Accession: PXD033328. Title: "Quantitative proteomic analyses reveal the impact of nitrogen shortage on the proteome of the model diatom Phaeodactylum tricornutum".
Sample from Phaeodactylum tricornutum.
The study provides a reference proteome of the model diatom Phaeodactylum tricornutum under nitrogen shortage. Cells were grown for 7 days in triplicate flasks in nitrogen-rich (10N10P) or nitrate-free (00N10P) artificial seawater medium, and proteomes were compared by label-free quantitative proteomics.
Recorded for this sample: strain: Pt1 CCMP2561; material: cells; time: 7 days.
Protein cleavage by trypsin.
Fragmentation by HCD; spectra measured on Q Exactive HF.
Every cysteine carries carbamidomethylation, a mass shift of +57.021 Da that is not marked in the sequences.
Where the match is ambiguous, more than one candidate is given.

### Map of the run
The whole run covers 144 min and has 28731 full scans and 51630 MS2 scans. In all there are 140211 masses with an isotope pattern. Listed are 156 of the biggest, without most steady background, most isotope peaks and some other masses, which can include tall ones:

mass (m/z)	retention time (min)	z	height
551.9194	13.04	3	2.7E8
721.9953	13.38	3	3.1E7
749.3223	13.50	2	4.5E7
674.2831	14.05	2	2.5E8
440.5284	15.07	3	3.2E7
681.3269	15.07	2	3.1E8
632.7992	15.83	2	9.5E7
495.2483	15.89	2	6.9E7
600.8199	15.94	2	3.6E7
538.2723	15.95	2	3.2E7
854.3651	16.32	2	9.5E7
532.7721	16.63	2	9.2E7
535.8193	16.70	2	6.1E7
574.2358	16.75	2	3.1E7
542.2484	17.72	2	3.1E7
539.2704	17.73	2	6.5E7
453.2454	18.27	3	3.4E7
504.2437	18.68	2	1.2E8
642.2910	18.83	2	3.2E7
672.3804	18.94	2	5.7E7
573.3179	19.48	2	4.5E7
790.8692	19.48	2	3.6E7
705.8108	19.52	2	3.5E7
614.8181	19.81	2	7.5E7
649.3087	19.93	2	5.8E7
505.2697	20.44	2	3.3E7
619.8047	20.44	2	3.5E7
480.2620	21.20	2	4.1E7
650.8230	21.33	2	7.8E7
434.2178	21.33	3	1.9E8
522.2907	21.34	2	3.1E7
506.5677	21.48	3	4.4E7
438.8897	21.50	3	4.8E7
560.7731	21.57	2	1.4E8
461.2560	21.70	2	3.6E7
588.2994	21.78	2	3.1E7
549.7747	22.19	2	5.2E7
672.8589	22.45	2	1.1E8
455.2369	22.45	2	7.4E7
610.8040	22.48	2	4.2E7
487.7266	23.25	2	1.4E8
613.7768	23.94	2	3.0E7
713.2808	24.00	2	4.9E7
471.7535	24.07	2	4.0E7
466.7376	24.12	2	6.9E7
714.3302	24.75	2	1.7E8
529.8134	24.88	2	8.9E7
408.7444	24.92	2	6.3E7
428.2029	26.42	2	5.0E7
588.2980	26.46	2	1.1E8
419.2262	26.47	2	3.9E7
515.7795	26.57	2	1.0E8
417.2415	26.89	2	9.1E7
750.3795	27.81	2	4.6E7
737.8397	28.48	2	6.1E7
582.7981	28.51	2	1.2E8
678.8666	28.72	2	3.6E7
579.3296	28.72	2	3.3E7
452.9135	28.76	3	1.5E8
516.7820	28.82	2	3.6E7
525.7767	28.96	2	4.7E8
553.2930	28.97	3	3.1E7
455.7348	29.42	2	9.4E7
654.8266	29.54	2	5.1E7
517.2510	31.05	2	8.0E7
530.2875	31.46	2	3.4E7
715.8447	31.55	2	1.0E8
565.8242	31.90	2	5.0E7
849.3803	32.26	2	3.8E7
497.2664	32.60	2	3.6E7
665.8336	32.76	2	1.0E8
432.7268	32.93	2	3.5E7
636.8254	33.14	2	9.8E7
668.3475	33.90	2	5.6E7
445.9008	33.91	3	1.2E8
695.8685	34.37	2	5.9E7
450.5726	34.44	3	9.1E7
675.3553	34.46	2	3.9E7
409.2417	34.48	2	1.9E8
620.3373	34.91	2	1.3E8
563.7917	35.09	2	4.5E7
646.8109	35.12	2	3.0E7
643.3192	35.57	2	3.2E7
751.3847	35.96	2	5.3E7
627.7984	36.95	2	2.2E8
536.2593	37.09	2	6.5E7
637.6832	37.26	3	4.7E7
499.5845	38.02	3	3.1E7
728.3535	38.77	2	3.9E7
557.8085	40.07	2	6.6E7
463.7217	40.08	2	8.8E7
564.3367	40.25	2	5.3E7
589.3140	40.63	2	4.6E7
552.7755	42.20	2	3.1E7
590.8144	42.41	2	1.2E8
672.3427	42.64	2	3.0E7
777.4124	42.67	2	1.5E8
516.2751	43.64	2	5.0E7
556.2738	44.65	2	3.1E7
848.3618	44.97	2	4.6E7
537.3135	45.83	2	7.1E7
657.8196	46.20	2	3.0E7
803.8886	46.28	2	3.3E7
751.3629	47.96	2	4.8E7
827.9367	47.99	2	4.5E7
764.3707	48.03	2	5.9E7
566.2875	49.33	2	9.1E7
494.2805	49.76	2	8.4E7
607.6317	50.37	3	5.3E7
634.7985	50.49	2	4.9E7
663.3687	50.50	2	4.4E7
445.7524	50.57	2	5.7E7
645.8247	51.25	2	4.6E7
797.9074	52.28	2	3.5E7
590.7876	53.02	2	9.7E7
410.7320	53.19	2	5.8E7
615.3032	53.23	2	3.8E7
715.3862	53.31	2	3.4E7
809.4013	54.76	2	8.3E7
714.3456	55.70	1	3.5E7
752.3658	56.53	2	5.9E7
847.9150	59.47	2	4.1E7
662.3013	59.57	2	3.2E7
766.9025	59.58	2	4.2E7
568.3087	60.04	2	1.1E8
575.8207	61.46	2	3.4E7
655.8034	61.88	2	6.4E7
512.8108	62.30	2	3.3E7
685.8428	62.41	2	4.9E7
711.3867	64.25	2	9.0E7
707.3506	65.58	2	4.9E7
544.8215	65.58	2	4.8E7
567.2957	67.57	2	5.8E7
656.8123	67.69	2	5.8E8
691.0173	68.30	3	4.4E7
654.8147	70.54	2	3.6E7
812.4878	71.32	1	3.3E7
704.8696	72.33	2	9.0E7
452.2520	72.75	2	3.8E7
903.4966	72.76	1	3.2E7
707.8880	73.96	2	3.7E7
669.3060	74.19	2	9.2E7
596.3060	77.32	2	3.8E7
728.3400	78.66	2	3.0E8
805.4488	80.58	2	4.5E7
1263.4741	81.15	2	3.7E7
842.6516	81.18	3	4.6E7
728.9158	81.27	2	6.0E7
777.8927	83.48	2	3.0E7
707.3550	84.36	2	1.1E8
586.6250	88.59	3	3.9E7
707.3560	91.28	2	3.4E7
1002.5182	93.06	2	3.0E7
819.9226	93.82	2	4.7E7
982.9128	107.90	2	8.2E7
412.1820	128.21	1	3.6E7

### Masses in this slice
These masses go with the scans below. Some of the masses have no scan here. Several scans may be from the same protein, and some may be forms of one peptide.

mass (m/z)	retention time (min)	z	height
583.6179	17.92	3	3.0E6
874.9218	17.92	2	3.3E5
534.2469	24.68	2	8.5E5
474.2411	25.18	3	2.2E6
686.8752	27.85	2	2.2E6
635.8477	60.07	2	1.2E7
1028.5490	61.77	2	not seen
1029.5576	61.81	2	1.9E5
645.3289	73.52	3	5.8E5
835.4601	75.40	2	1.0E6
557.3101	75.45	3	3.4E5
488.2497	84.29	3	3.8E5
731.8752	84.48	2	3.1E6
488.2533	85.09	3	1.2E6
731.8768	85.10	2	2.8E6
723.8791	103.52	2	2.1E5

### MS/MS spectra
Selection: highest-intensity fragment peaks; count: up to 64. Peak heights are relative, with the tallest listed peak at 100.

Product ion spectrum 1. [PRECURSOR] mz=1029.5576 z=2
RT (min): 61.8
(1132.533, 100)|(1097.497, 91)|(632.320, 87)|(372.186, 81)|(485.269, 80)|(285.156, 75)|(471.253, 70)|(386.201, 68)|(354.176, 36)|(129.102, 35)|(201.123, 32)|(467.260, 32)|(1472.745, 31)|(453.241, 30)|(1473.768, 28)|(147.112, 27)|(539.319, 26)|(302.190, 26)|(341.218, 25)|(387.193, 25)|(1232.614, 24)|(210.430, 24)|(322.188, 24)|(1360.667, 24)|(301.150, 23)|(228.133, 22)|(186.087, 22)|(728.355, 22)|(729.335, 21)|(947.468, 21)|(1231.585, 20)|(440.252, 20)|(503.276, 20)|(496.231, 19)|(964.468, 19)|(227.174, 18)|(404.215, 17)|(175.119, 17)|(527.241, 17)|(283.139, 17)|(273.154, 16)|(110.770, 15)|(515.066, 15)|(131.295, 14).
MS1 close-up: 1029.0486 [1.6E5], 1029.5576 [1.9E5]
Fragment matches:
y1 +K	147.112
y3 +QE	404.215
y4 +V	503.276
y5 +E	632.320
y8 +SEV	947.468
y11 +GGA	1132.533
y14 +IQV	1472.745
b2 +LS	201.123
b6	485.269
y1-H2O	129.102
y3-H2O	386.201
y3-NH3	387.193
y14-NH3 2+	728.355
b6-H2O	467.260
internal GGA	186.087
internal GVA	228.133
internal QVG	285.156
internal SGGV	301.150
internal VIQ	341.218
Best hit: LSGGVAVIQVGGASEVEVQEK picked at isotope +2
Reliability: 0.90
Source protein: Mitochondria-targeted chaperonin (CPN60_1, B7FQ72)

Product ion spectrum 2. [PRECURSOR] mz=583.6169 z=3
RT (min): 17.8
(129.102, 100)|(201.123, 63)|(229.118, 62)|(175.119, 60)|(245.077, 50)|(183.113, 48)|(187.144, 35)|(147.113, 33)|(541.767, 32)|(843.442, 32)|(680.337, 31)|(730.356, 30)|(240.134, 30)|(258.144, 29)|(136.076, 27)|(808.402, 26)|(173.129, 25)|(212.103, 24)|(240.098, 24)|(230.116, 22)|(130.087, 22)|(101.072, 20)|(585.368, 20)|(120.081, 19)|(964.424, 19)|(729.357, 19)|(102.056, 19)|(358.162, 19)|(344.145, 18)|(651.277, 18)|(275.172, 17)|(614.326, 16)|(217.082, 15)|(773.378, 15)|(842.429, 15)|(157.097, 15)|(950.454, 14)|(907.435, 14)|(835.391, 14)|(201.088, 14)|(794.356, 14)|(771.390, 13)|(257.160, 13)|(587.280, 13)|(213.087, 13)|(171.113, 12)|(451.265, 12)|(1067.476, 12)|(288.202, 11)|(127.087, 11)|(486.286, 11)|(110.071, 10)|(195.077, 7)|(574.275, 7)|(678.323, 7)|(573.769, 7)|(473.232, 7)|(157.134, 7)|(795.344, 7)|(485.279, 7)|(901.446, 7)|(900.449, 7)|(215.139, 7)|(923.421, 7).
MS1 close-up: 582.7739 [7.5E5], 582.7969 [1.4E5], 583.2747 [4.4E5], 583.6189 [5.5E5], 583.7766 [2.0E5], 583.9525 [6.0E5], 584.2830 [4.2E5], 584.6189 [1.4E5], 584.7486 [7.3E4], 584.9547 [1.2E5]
Fragment matches:
y1 +K	147.113
y2 +Q	275.172
y5 +NM[+15.9949]D	651.277
y7 +AI	835.391
b2 +LD	229.118
b3 +E	358.162
b12 2+	680.337
y1-H2O	129.102
y1-NH3	130.087
y2-H2O	257.160
y2-NH3	258.144
y4-CH4SO	473.232
y5-CH4SO	587.280
y8-CH4SO	900.449
a2	201.123
internal DEV	344.145
imm(Q)	101.072
imm(E)	102.056
y8-CH4SO iso1	901.446
Best hit: LDEVAEKEAINM[+15.9949]DQK
Reliability: 0.99
Source protein: Mitochondria-targeted chaperonin (CPN60_1, B7FQ72)

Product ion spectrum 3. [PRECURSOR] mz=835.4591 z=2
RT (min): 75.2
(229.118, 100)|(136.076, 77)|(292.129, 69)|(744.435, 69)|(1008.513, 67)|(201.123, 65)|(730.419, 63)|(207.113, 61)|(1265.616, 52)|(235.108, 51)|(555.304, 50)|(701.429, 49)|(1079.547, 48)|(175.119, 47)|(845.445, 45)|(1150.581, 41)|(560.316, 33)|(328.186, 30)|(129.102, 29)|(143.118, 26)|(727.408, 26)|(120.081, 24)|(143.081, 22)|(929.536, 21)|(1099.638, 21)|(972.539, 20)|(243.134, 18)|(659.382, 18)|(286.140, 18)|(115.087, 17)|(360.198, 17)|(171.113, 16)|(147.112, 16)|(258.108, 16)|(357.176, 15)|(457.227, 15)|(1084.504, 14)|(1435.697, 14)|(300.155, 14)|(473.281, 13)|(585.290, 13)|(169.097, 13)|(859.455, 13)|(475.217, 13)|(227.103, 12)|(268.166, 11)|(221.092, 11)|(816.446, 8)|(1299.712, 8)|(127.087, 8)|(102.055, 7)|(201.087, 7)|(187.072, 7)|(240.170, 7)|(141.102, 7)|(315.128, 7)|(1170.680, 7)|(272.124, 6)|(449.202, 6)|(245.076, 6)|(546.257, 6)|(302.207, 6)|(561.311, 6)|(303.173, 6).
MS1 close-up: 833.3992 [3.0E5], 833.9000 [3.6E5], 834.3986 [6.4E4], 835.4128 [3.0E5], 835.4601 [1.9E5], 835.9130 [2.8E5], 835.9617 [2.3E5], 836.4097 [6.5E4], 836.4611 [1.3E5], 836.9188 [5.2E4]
Fragment matches:
y1 +R	175.119
y6	744.435
y7 +D	859.455
y8 +I	972.539
b2 +DL	229.118
b3 +V	328.186
b4 +E	457.227
b6 +AG	585.290
y6-NH3	727.408
a2	201.123
internal EAG	258.108
internal VEA	300.155
internal VEAG	357.176
imm(E)	102.055
Best hit: DLVEAGIIDPTK[+43.0058]VTR
Reliability: 0.90
Source protein: Mitochondria-targeted chaperonin (CPN60_1, B7FQ72)

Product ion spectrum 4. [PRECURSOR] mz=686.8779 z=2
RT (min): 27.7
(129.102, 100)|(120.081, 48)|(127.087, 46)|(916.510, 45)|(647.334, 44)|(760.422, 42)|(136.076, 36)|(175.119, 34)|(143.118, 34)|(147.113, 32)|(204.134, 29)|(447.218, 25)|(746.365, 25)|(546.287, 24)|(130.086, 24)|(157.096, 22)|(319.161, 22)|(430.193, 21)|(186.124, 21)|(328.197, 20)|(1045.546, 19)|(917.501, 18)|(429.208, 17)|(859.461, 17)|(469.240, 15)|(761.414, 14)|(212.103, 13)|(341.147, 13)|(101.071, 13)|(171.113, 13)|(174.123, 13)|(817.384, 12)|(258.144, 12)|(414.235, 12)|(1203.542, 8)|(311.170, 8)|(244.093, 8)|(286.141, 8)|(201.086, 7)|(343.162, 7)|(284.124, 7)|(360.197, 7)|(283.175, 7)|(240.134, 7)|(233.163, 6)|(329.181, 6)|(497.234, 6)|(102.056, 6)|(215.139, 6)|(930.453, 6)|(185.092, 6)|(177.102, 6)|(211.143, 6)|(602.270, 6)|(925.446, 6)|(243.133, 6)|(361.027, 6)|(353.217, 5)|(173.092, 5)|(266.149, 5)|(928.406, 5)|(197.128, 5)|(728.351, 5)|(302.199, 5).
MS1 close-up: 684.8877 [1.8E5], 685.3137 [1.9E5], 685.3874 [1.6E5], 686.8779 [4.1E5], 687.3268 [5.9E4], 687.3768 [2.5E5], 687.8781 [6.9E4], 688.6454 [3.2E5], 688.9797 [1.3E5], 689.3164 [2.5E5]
Fragment matches:
y1 +K	147.113
y2 +G	204.134
y3 +D	319.161
y4 +Q	447.218
y5 +V	546.287
y6 +T	647.334
y7 +I	760.422
y9 +GV	916.510
y10 +E	1045.546
b2 +VG	157.096
b3 +K[+43.0058]	328.197
b8 2+	414.235
y1-NH3	130.086
y2-H2O	186.124
y4-H2O	429.208
y4-NH3	430.193
b3-NH3	311.170
b5-NH3	497.234
a2	129.102
internal IT-H2O	197.128
internal IT	215.139
internal QD	244.093
internal EGV	286.141
internal TVQ	329.181
internal VQD	343.162
imm(Q)	101.071
imm(E)	102.056
Best hit: VGK[+43.0058]EGVITVQDGK
Reliability: 0.90
Source protein: Mitochondria-targeted chaperonin (CPN60_1, B7FQ72)

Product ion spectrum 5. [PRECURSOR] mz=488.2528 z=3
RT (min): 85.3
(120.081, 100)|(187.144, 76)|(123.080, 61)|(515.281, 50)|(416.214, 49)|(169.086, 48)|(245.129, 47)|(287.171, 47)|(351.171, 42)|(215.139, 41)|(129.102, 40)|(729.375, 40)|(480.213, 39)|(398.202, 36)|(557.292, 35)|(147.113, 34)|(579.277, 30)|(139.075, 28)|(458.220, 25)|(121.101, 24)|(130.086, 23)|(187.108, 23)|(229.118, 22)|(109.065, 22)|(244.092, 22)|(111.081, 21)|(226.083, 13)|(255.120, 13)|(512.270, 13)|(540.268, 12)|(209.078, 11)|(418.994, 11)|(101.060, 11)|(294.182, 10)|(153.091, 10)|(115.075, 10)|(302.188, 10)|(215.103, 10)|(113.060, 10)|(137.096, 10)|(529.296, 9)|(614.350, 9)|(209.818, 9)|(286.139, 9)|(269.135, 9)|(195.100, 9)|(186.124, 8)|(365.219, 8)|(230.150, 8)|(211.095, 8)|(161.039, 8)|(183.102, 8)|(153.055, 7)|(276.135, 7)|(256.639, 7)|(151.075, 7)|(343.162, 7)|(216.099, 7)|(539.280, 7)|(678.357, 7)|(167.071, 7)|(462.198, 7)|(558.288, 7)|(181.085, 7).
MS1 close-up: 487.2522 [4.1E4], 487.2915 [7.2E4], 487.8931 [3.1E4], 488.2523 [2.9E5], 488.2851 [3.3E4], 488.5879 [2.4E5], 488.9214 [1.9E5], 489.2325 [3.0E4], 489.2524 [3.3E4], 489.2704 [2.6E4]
Fragment matches:
y1 +K	147.113
y3 +GM[+15.9949]	351.171
y4 +E	480.213
y5 +V	579.277
y6 +V	678.357
b2 +TL	215.139
b4 +EN	458.220
b5 +V	557.292
y1-H2O	129.102
y1-NH3	130.086
y2-CH4SO	230.150
y3-CH4SO	287.171
y4-CH4SO	416.214
y4-H2O	462.198
y5-CH4SO	515.281
y6-CH4SO	614.350
y7-CH4SO	729.375
b5-H2O	539.280
b5-NH3	540.268
a2	187.144
a5	529.296
internal VEG	286.139
internal ENV	343.162
Best hit: TLENVLDVVEGM[+15.9949]K
Reliability: 0.99
Source protein: Mitochondria-targeted chaperonin (CPN60_1, B7FQ72)

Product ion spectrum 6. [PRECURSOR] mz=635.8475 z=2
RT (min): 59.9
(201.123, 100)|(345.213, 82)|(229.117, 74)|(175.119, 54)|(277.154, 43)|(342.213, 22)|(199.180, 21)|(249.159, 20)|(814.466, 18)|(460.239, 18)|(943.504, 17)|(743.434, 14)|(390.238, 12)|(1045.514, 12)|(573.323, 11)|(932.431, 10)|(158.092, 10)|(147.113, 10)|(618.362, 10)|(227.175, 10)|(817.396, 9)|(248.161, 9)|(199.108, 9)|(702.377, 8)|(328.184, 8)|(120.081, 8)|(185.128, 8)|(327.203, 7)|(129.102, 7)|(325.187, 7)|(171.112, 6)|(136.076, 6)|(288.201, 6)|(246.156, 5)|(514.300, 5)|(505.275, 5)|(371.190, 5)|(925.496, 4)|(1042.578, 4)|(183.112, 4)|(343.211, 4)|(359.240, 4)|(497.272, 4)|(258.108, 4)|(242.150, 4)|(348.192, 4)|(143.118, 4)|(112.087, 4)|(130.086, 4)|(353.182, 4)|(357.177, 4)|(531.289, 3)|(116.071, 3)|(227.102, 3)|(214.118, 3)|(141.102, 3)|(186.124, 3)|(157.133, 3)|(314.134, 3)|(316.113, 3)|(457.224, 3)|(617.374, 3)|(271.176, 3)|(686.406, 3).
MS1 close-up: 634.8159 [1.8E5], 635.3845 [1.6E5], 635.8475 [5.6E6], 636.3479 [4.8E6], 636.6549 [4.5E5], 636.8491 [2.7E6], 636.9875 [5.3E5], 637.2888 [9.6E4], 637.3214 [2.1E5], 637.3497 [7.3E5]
Against scan 3, this peptide measures about 399.22 Da lighter. The peaks in common include scan 3's b2, b3 and b4. Shifted by that mass: that scan's y6 to 345.213 (y3 here), y7 to 460.239 (y4 here), y8 to 573.323 (y5 here).
Fragment matches:
y1 +K	147.113
y2 +T	248.161
y3 +P	345.213
y4 +D	460.239
y5 +I	573.323
y6 +I	686.406
y7 +G	743.434
y8 +A	814.466
y9 +E	943.504
y10 +V	1042.578
b2 +DL	229.117
b3 +V	328.184
b4 +E	457.224
y1-H2O	129.102
y1-NH3	130.086
y3-H2O	327.203
y9-H2O	925.496
a2	201.123
internal GI-CO	143.118
internal GI	171.112
internal PT	199.108
internal II-CO	199.180
internal II	227.175
internal AGI	242.150
internal EAG	258.108
internal DPT	314.134
internal VEAG	357.177
internal EAGI	371.190
Best hit: DLVEAGIIDPTK
Reliability: 0.99
Source protein: Mitochondria-targeted chaperonin (CPN60_1, B7FQ72)

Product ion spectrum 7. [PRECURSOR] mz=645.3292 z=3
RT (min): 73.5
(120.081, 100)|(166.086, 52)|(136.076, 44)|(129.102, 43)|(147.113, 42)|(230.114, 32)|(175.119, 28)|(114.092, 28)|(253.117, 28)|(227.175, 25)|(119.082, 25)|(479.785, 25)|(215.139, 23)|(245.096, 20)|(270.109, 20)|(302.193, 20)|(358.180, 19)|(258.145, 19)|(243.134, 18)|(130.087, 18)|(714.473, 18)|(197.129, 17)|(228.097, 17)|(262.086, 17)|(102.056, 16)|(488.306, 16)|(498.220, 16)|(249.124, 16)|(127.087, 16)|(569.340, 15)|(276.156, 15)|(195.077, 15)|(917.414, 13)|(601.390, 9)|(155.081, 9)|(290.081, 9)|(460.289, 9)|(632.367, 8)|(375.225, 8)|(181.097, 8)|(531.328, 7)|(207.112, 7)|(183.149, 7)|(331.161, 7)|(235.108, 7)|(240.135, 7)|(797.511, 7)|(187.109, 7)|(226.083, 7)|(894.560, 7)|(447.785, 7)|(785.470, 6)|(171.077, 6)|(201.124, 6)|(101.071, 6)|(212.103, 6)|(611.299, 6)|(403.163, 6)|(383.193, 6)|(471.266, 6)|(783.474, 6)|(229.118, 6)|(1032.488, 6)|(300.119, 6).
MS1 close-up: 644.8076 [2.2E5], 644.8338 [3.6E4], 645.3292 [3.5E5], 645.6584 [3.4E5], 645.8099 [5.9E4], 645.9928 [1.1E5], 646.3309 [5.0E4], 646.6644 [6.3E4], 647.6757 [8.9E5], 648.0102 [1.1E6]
Fragment matches:
y1 +K	147.113
y2 +E	276.156
y3 +V	375.225
y4 +L	488.306
y5 +L	601.390
y6 +I	714.473
y8 2+ +PM[+15.9949]	479.785
b2 +TQ	230.114
b3 +T	331.161
y1-H2O	129.102
y1-NH3	130.087
y2-H2O	258.145
y7-CH4SO	797.511
y8-CH4SO	894.560
y8-CH4SO 2+	447.785
y8-NH3 2+	471.266
b2-H2O	212.103
internal PM[+15.9949]I	358.180
internal CEL	403.163
imm(Q)	101.071
imm(E)	102.056
Best hit: TQTCELENPM[+15.9949]ILLVEK
Reliability: 0.90
Source protein: Mitochondria-targeted chaperonin (CPN60_1, B7FQ72)

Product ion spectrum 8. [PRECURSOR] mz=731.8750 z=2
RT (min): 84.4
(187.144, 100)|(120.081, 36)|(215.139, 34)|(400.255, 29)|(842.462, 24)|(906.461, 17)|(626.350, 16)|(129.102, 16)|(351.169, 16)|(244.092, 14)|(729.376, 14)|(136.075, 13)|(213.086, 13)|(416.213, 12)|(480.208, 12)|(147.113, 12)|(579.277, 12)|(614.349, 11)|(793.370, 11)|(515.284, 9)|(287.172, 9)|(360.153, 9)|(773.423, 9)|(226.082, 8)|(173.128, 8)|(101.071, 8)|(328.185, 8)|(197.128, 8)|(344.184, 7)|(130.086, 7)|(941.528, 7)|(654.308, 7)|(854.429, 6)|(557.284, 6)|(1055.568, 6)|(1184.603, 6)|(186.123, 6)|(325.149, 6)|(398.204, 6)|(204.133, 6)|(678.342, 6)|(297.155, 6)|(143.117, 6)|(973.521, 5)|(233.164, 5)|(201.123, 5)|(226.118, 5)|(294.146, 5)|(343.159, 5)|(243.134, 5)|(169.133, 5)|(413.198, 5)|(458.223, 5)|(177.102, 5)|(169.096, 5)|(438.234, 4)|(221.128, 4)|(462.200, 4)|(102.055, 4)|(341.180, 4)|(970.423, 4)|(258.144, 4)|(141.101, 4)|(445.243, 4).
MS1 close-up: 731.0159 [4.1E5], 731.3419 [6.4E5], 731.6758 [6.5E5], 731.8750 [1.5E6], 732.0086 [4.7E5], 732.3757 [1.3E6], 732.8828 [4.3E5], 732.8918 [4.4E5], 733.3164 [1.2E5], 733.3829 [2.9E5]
Same neutral mass as scan 5, in a different charge state. Recurring here: that scan's b2, b4, b5, y1, y3, y4, y5 and y6.
Fragment matches:
y1 +K	147.113
y2 +M[+15.9949]	294.146
y3 +G	351.169
y4 +E	480.208
y5 +V	579.277
y6 +V	678.342
y7 +D	793.370
y8 +L	906.461
b2 +TL	215.139
b3 +E	344.184
b4 +N	458.223
b5 +V	557.284
y1-H2O	129.102
y1-NH3	130.086
y3-CH4SO	287.172
y4-CH4SO	416.213
y4-H2O	462.200
y5-CH4SO	515.284
y6-CH4SO	614.349
y7-CH4SO	729.376
y8-CH4SO	842.462
y9-CH4SO	941.528
y10-CH4SO	1055.568
y11-CH4SO	1184.603
b2-H2O	197.128
a2	187.144
internal ENV-H2O	325.149
internal VLD	328.185
internal ENV	343.159
imm(E)	102.055
Best hit: TLENVLDVVEGM[+15.9949]K
Reliability: 0.99
Source protein: Mitochondria-targeted chaperonin (CPN60_1, B7FQ72)

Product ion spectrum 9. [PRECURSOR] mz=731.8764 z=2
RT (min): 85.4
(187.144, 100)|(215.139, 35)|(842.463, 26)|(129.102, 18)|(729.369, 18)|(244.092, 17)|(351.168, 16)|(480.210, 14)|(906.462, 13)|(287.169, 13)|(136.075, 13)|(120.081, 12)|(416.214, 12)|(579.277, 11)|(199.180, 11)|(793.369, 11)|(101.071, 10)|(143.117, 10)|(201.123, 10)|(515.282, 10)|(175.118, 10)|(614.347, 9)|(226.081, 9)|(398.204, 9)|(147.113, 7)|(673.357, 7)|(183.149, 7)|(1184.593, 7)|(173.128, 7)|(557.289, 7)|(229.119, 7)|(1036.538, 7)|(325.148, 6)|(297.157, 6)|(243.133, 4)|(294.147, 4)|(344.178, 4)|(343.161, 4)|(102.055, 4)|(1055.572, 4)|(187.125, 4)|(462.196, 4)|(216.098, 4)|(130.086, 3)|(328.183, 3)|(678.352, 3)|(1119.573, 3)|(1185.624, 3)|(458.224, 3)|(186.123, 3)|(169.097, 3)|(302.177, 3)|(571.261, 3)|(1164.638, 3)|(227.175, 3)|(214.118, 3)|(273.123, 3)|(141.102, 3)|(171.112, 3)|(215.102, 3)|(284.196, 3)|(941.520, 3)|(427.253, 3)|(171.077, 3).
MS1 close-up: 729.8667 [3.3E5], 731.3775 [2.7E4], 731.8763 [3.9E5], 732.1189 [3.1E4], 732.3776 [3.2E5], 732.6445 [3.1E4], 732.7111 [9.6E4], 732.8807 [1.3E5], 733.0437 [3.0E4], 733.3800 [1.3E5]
The same neutral mass as scan 5, at another charge and at about the same time. Shared peaks include that scan's b2, b4, b5, y1, y3, y4, y5 and y6.
Fragment matches:
y1 +K	147.113
y2 +M[+15.9949]	294.147
y3 +G	351.168
y4 +E	480.210
y5 +V	579.277
y6 +V	678.352
y7 +D	793.369
y8 +L	906.462
y10 +NV	1119.573
b2 +TL	215.139
b3 +E	344.178
b4 +N	458.224
b5 +V	557.289
y1-H2O	129.102
y1-NH3	130.086
y3-CH4SO	287.169
y4-CH4SO	416.214
y4-H2O	462.196
y5-CH4SO	515.282
y6-CH4SO	614.347
y8-CH4SO	842.463
y10-CH4SO	1055.572
a2	187.144
internal NV-CO	186.123
internal LD-CO	201.123
internal NV	214.118
internal DV	215.102
internal EN-CO	216.098
internal EN-H2O	226.081
internal LD	229.119
internal LE	243.133
internal EN	244.092
internal ENV-H2O	325.148
internal VLD	328.183
internal ENV	343.161
internal VLDV	427.253
imm(E)	102.055
Best hit: TLENVLDVVEGM[+15.9949]K
Reliability: 0.99
Source protein: Mitochondria-targeted chaperonin (CPN60_1, B7FQ72)

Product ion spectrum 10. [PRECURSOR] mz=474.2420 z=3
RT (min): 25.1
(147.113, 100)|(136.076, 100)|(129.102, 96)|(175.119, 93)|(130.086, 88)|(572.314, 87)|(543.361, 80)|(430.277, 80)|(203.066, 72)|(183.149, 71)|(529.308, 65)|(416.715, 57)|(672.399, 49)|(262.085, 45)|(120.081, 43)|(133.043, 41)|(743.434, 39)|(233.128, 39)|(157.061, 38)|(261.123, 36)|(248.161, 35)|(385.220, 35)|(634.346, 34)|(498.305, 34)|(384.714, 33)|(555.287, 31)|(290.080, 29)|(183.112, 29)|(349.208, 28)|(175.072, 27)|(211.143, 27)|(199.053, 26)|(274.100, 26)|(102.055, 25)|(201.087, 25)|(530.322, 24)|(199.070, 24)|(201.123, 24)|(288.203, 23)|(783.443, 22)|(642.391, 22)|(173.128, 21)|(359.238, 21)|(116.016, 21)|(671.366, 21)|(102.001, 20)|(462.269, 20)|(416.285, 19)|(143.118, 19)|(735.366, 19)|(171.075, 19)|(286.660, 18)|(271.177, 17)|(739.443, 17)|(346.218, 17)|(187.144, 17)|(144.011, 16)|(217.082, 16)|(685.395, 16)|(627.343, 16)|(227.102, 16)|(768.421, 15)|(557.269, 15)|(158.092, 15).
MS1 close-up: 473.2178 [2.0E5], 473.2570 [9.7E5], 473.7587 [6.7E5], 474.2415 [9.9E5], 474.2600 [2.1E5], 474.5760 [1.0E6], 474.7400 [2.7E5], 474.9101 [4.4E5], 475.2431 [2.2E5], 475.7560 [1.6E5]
Fragment matches:
y1 +K	147.113
y2 +T	248.161
y3 +T	349.208
y6 +GID	634.346
b2 +CE	290.080
y1-H2O	129.102
y1-NH3	130.086
a1	133.043
a2	262.085
imm(E)	102.055
Best hit: CELIRN[+0.9840]GIDTTK
Reliability: 0.70
Source protein: Mitochondria-targeted chaperonin (CPN60_1, B7FQ72), if the peptide is right

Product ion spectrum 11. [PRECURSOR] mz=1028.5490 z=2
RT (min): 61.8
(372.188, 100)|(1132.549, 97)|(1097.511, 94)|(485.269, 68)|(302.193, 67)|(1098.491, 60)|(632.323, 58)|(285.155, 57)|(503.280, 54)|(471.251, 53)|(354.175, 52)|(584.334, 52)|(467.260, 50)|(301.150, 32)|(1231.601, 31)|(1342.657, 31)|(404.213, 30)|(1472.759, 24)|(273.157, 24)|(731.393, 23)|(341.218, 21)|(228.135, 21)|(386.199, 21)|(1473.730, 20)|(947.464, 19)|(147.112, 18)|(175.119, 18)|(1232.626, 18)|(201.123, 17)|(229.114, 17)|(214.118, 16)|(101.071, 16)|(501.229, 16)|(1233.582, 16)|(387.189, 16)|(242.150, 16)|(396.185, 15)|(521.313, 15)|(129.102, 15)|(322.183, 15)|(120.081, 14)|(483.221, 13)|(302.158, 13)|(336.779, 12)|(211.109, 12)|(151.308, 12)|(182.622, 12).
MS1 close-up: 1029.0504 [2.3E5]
Fragment matches:
y1 +K	147.112
y3 +QE	404.213
y4 +V	503.280
y5 +E	632.323
y6 +V	731.393
y8 +SE	947.464
y11 +GGA	1132.549
y12 +V	1231.601
y14 +IQ	1472.759
b2 +LS	201.123
b6	485.269
b7 +V	584.334
y1-H2O	129.102
y3-H2O	386.199
y3-NH3	387.189
y13-NH3	1342.657
b6-H2O	467.260
internal GGV	214.118
internal QV	228.135
internal IQ	242.150
internal QVG	285.155
internal SGGV	301.150
internal VIQ	341.218
imm(Q)	101.071
Best hit: LSGGVAVIQVGGASEVEVQEK
Reliability: 0.99
Source protein: Mitochondria-targeted chaperonin (CPN60_1, B7FQ72)

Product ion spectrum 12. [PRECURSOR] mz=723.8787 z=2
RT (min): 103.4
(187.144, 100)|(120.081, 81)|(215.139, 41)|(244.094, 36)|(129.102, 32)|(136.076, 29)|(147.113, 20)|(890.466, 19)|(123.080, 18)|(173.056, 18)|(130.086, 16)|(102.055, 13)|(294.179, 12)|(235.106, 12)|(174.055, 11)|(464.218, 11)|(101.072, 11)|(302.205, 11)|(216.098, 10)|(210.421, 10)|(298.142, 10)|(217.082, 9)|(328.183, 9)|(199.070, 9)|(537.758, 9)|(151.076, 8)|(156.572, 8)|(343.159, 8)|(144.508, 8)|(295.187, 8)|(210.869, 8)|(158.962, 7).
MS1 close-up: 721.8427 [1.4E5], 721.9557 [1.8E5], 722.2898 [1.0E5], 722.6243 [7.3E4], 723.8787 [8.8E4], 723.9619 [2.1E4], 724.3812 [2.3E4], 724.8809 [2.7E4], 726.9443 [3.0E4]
Against scan 8, the neutral mass is about 15.99 Da lighter. Shared peaks include that scan's b2 and y1. Moved by the same mass: scan 8's y4 to 464.218, y8 to 890.466.
Fragment matches:
y1 +K	147.113
y4 +EGM	464.218
y8	890.466
b2 +TL	215.139
y1-H2O	129.102
y1-NH3	130.086
a2	187.144
internal ENV	343.159
imm(E)	102.055
Best hit: TLENVLDVVEGMK
Reliability: 0.90
Source protein: Mitochondria-targeted chaperonin (CPN60_1, B7FQ72)

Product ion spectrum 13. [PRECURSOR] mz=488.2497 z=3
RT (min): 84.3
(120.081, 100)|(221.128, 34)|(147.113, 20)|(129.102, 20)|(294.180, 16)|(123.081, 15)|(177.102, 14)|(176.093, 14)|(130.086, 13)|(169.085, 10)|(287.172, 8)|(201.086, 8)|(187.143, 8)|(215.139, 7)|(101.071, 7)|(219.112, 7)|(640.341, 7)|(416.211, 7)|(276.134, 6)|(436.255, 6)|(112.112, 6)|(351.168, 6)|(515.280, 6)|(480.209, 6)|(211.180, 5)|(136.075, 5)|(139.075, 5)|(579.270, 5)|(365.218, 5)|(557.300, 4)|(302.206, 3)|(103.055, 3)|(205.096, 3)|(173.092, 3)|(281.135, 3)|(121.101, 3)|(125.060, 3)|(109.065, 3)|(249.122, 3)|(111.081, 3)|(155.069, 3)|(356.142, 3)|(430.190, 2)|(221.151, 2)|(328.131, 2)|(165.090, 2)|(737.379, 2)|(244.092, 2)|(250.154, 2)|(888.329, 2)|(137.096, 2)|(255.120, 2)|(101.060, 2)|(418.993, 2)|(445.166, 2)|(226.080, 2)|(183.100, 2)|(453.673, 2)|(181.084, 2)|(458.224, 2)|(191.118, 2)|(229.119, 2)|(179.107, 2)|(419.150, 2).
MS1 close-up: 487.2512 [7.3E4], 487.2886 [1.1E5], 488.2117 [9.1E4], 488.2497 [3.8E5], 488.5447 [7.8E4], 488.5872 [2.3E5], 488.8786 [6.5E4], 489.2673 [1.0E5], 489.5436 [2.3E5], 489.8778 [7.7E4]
Same neutral mass as scan 8, at another charge and at about the same time. Shared peaks include that scan's b2, b4, y1, y3, y4 and y5.
Fragment matches:
y1 +K	147.113
y3 +GM[+15.9949]	351.168
y4 +E	480.209
y5 +V	579.270
b2 +TL	215.139
b4 +EN	458.224
b5 +V	557.300
y1-H2O	129.102
y1-NH3	130.086
y3-CH4SO	287.172
y4-CH4SO	416.211
y5-CH4SO	515.280
y5-H2O 2+	281.135
a2	187.143
Best hit: TLENVLDVVEGM[+15.9949]K
Reliability: 0.90
Source protein: Mitochondria-targeted chaperonin (CPN60_1, B7FQ72)

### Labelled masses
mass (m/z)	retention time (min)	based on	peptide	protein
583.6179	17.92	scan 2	LDEVAEKEAINM[+15.9949]DQK	Mitochondria-targeted chaperonin (B7FQ72)
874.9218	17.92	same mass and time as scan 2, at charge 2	LDEVAEKEAINM[+15.9949]DQK	Mitochondria-targeted chaperonin (B7FQ72)
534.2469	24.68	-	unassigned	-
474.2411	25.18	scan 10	CELIRN[+0.9840]GIDTTK (uncertain)	Mitochondria-targeted chaperonin (B7FQ72), if the peptide is right
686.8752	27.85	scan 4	VGK[+43.0058]EGVITVQDGK	Mitochondria-targeted chaperonin (B7FQ72)
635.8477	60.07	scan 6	DLVEAGIIDPTK	Mitochondria-targeted chaperonin (B7FQ72)
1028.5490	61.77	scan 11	LSGGVAVIQVGGASEVEVQEK	Mitochondria-targeted chaperonin (B7FQ72)
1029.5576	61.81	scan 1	LSGGVAVIQVGGASEVEVQEK picked at isotope +2	Mitochondria-targeted chaperonin (B7FQ72)
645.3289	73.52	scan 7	TQTCELENPM[+15.9949]ILLVEK	Mitochondria-targeted chaperonin (B7FQ72)
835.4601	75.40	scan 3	DLVEAGIIDPTK[+43.0058]VTR	Mitochondria-targeted chaperonin (B7FQ72)
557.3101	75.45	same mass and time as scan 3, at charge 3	DLVEAGIIDPTK[+43.0058]VTR	Mitochondria-targeted chaperonin (B7FQ72)
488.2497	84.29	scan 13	TLENVLDVVEGM[+15.9949]K	Mitochondria-targeted chaperonin (B7FQ72)
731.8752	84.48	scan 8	TLENVLDVVEGM[+15.9949]K	Mitochondria-targeted chaperonin (B7FQ72)
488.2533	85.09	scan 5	TLENVLDVVEGM[+15.9949]K	Mitochondria-targeted chaperonin (B7FQ72)
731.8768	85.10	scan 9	TLENVLDVVEGM[+15.9949]K	Mitochondria-targeted chaperonin (B7FQ72)
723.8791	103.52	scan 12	TLENVLDVVEGMK	Mitochondria-targeted chaperonin (B7FQ72)

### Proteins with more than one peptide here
- Scans 1, 2, 3, 4, 5, 6, 7, 8, 9, 11, 12 and 13: 7 peptides of Mitochondria-targeted chaperonin (CPN60_1, B7FQ72). These scans cover residues 193-218, 234-249, 396-416, 450-464 and 516-530 of its 579 residues. Scan 10 may belong here too.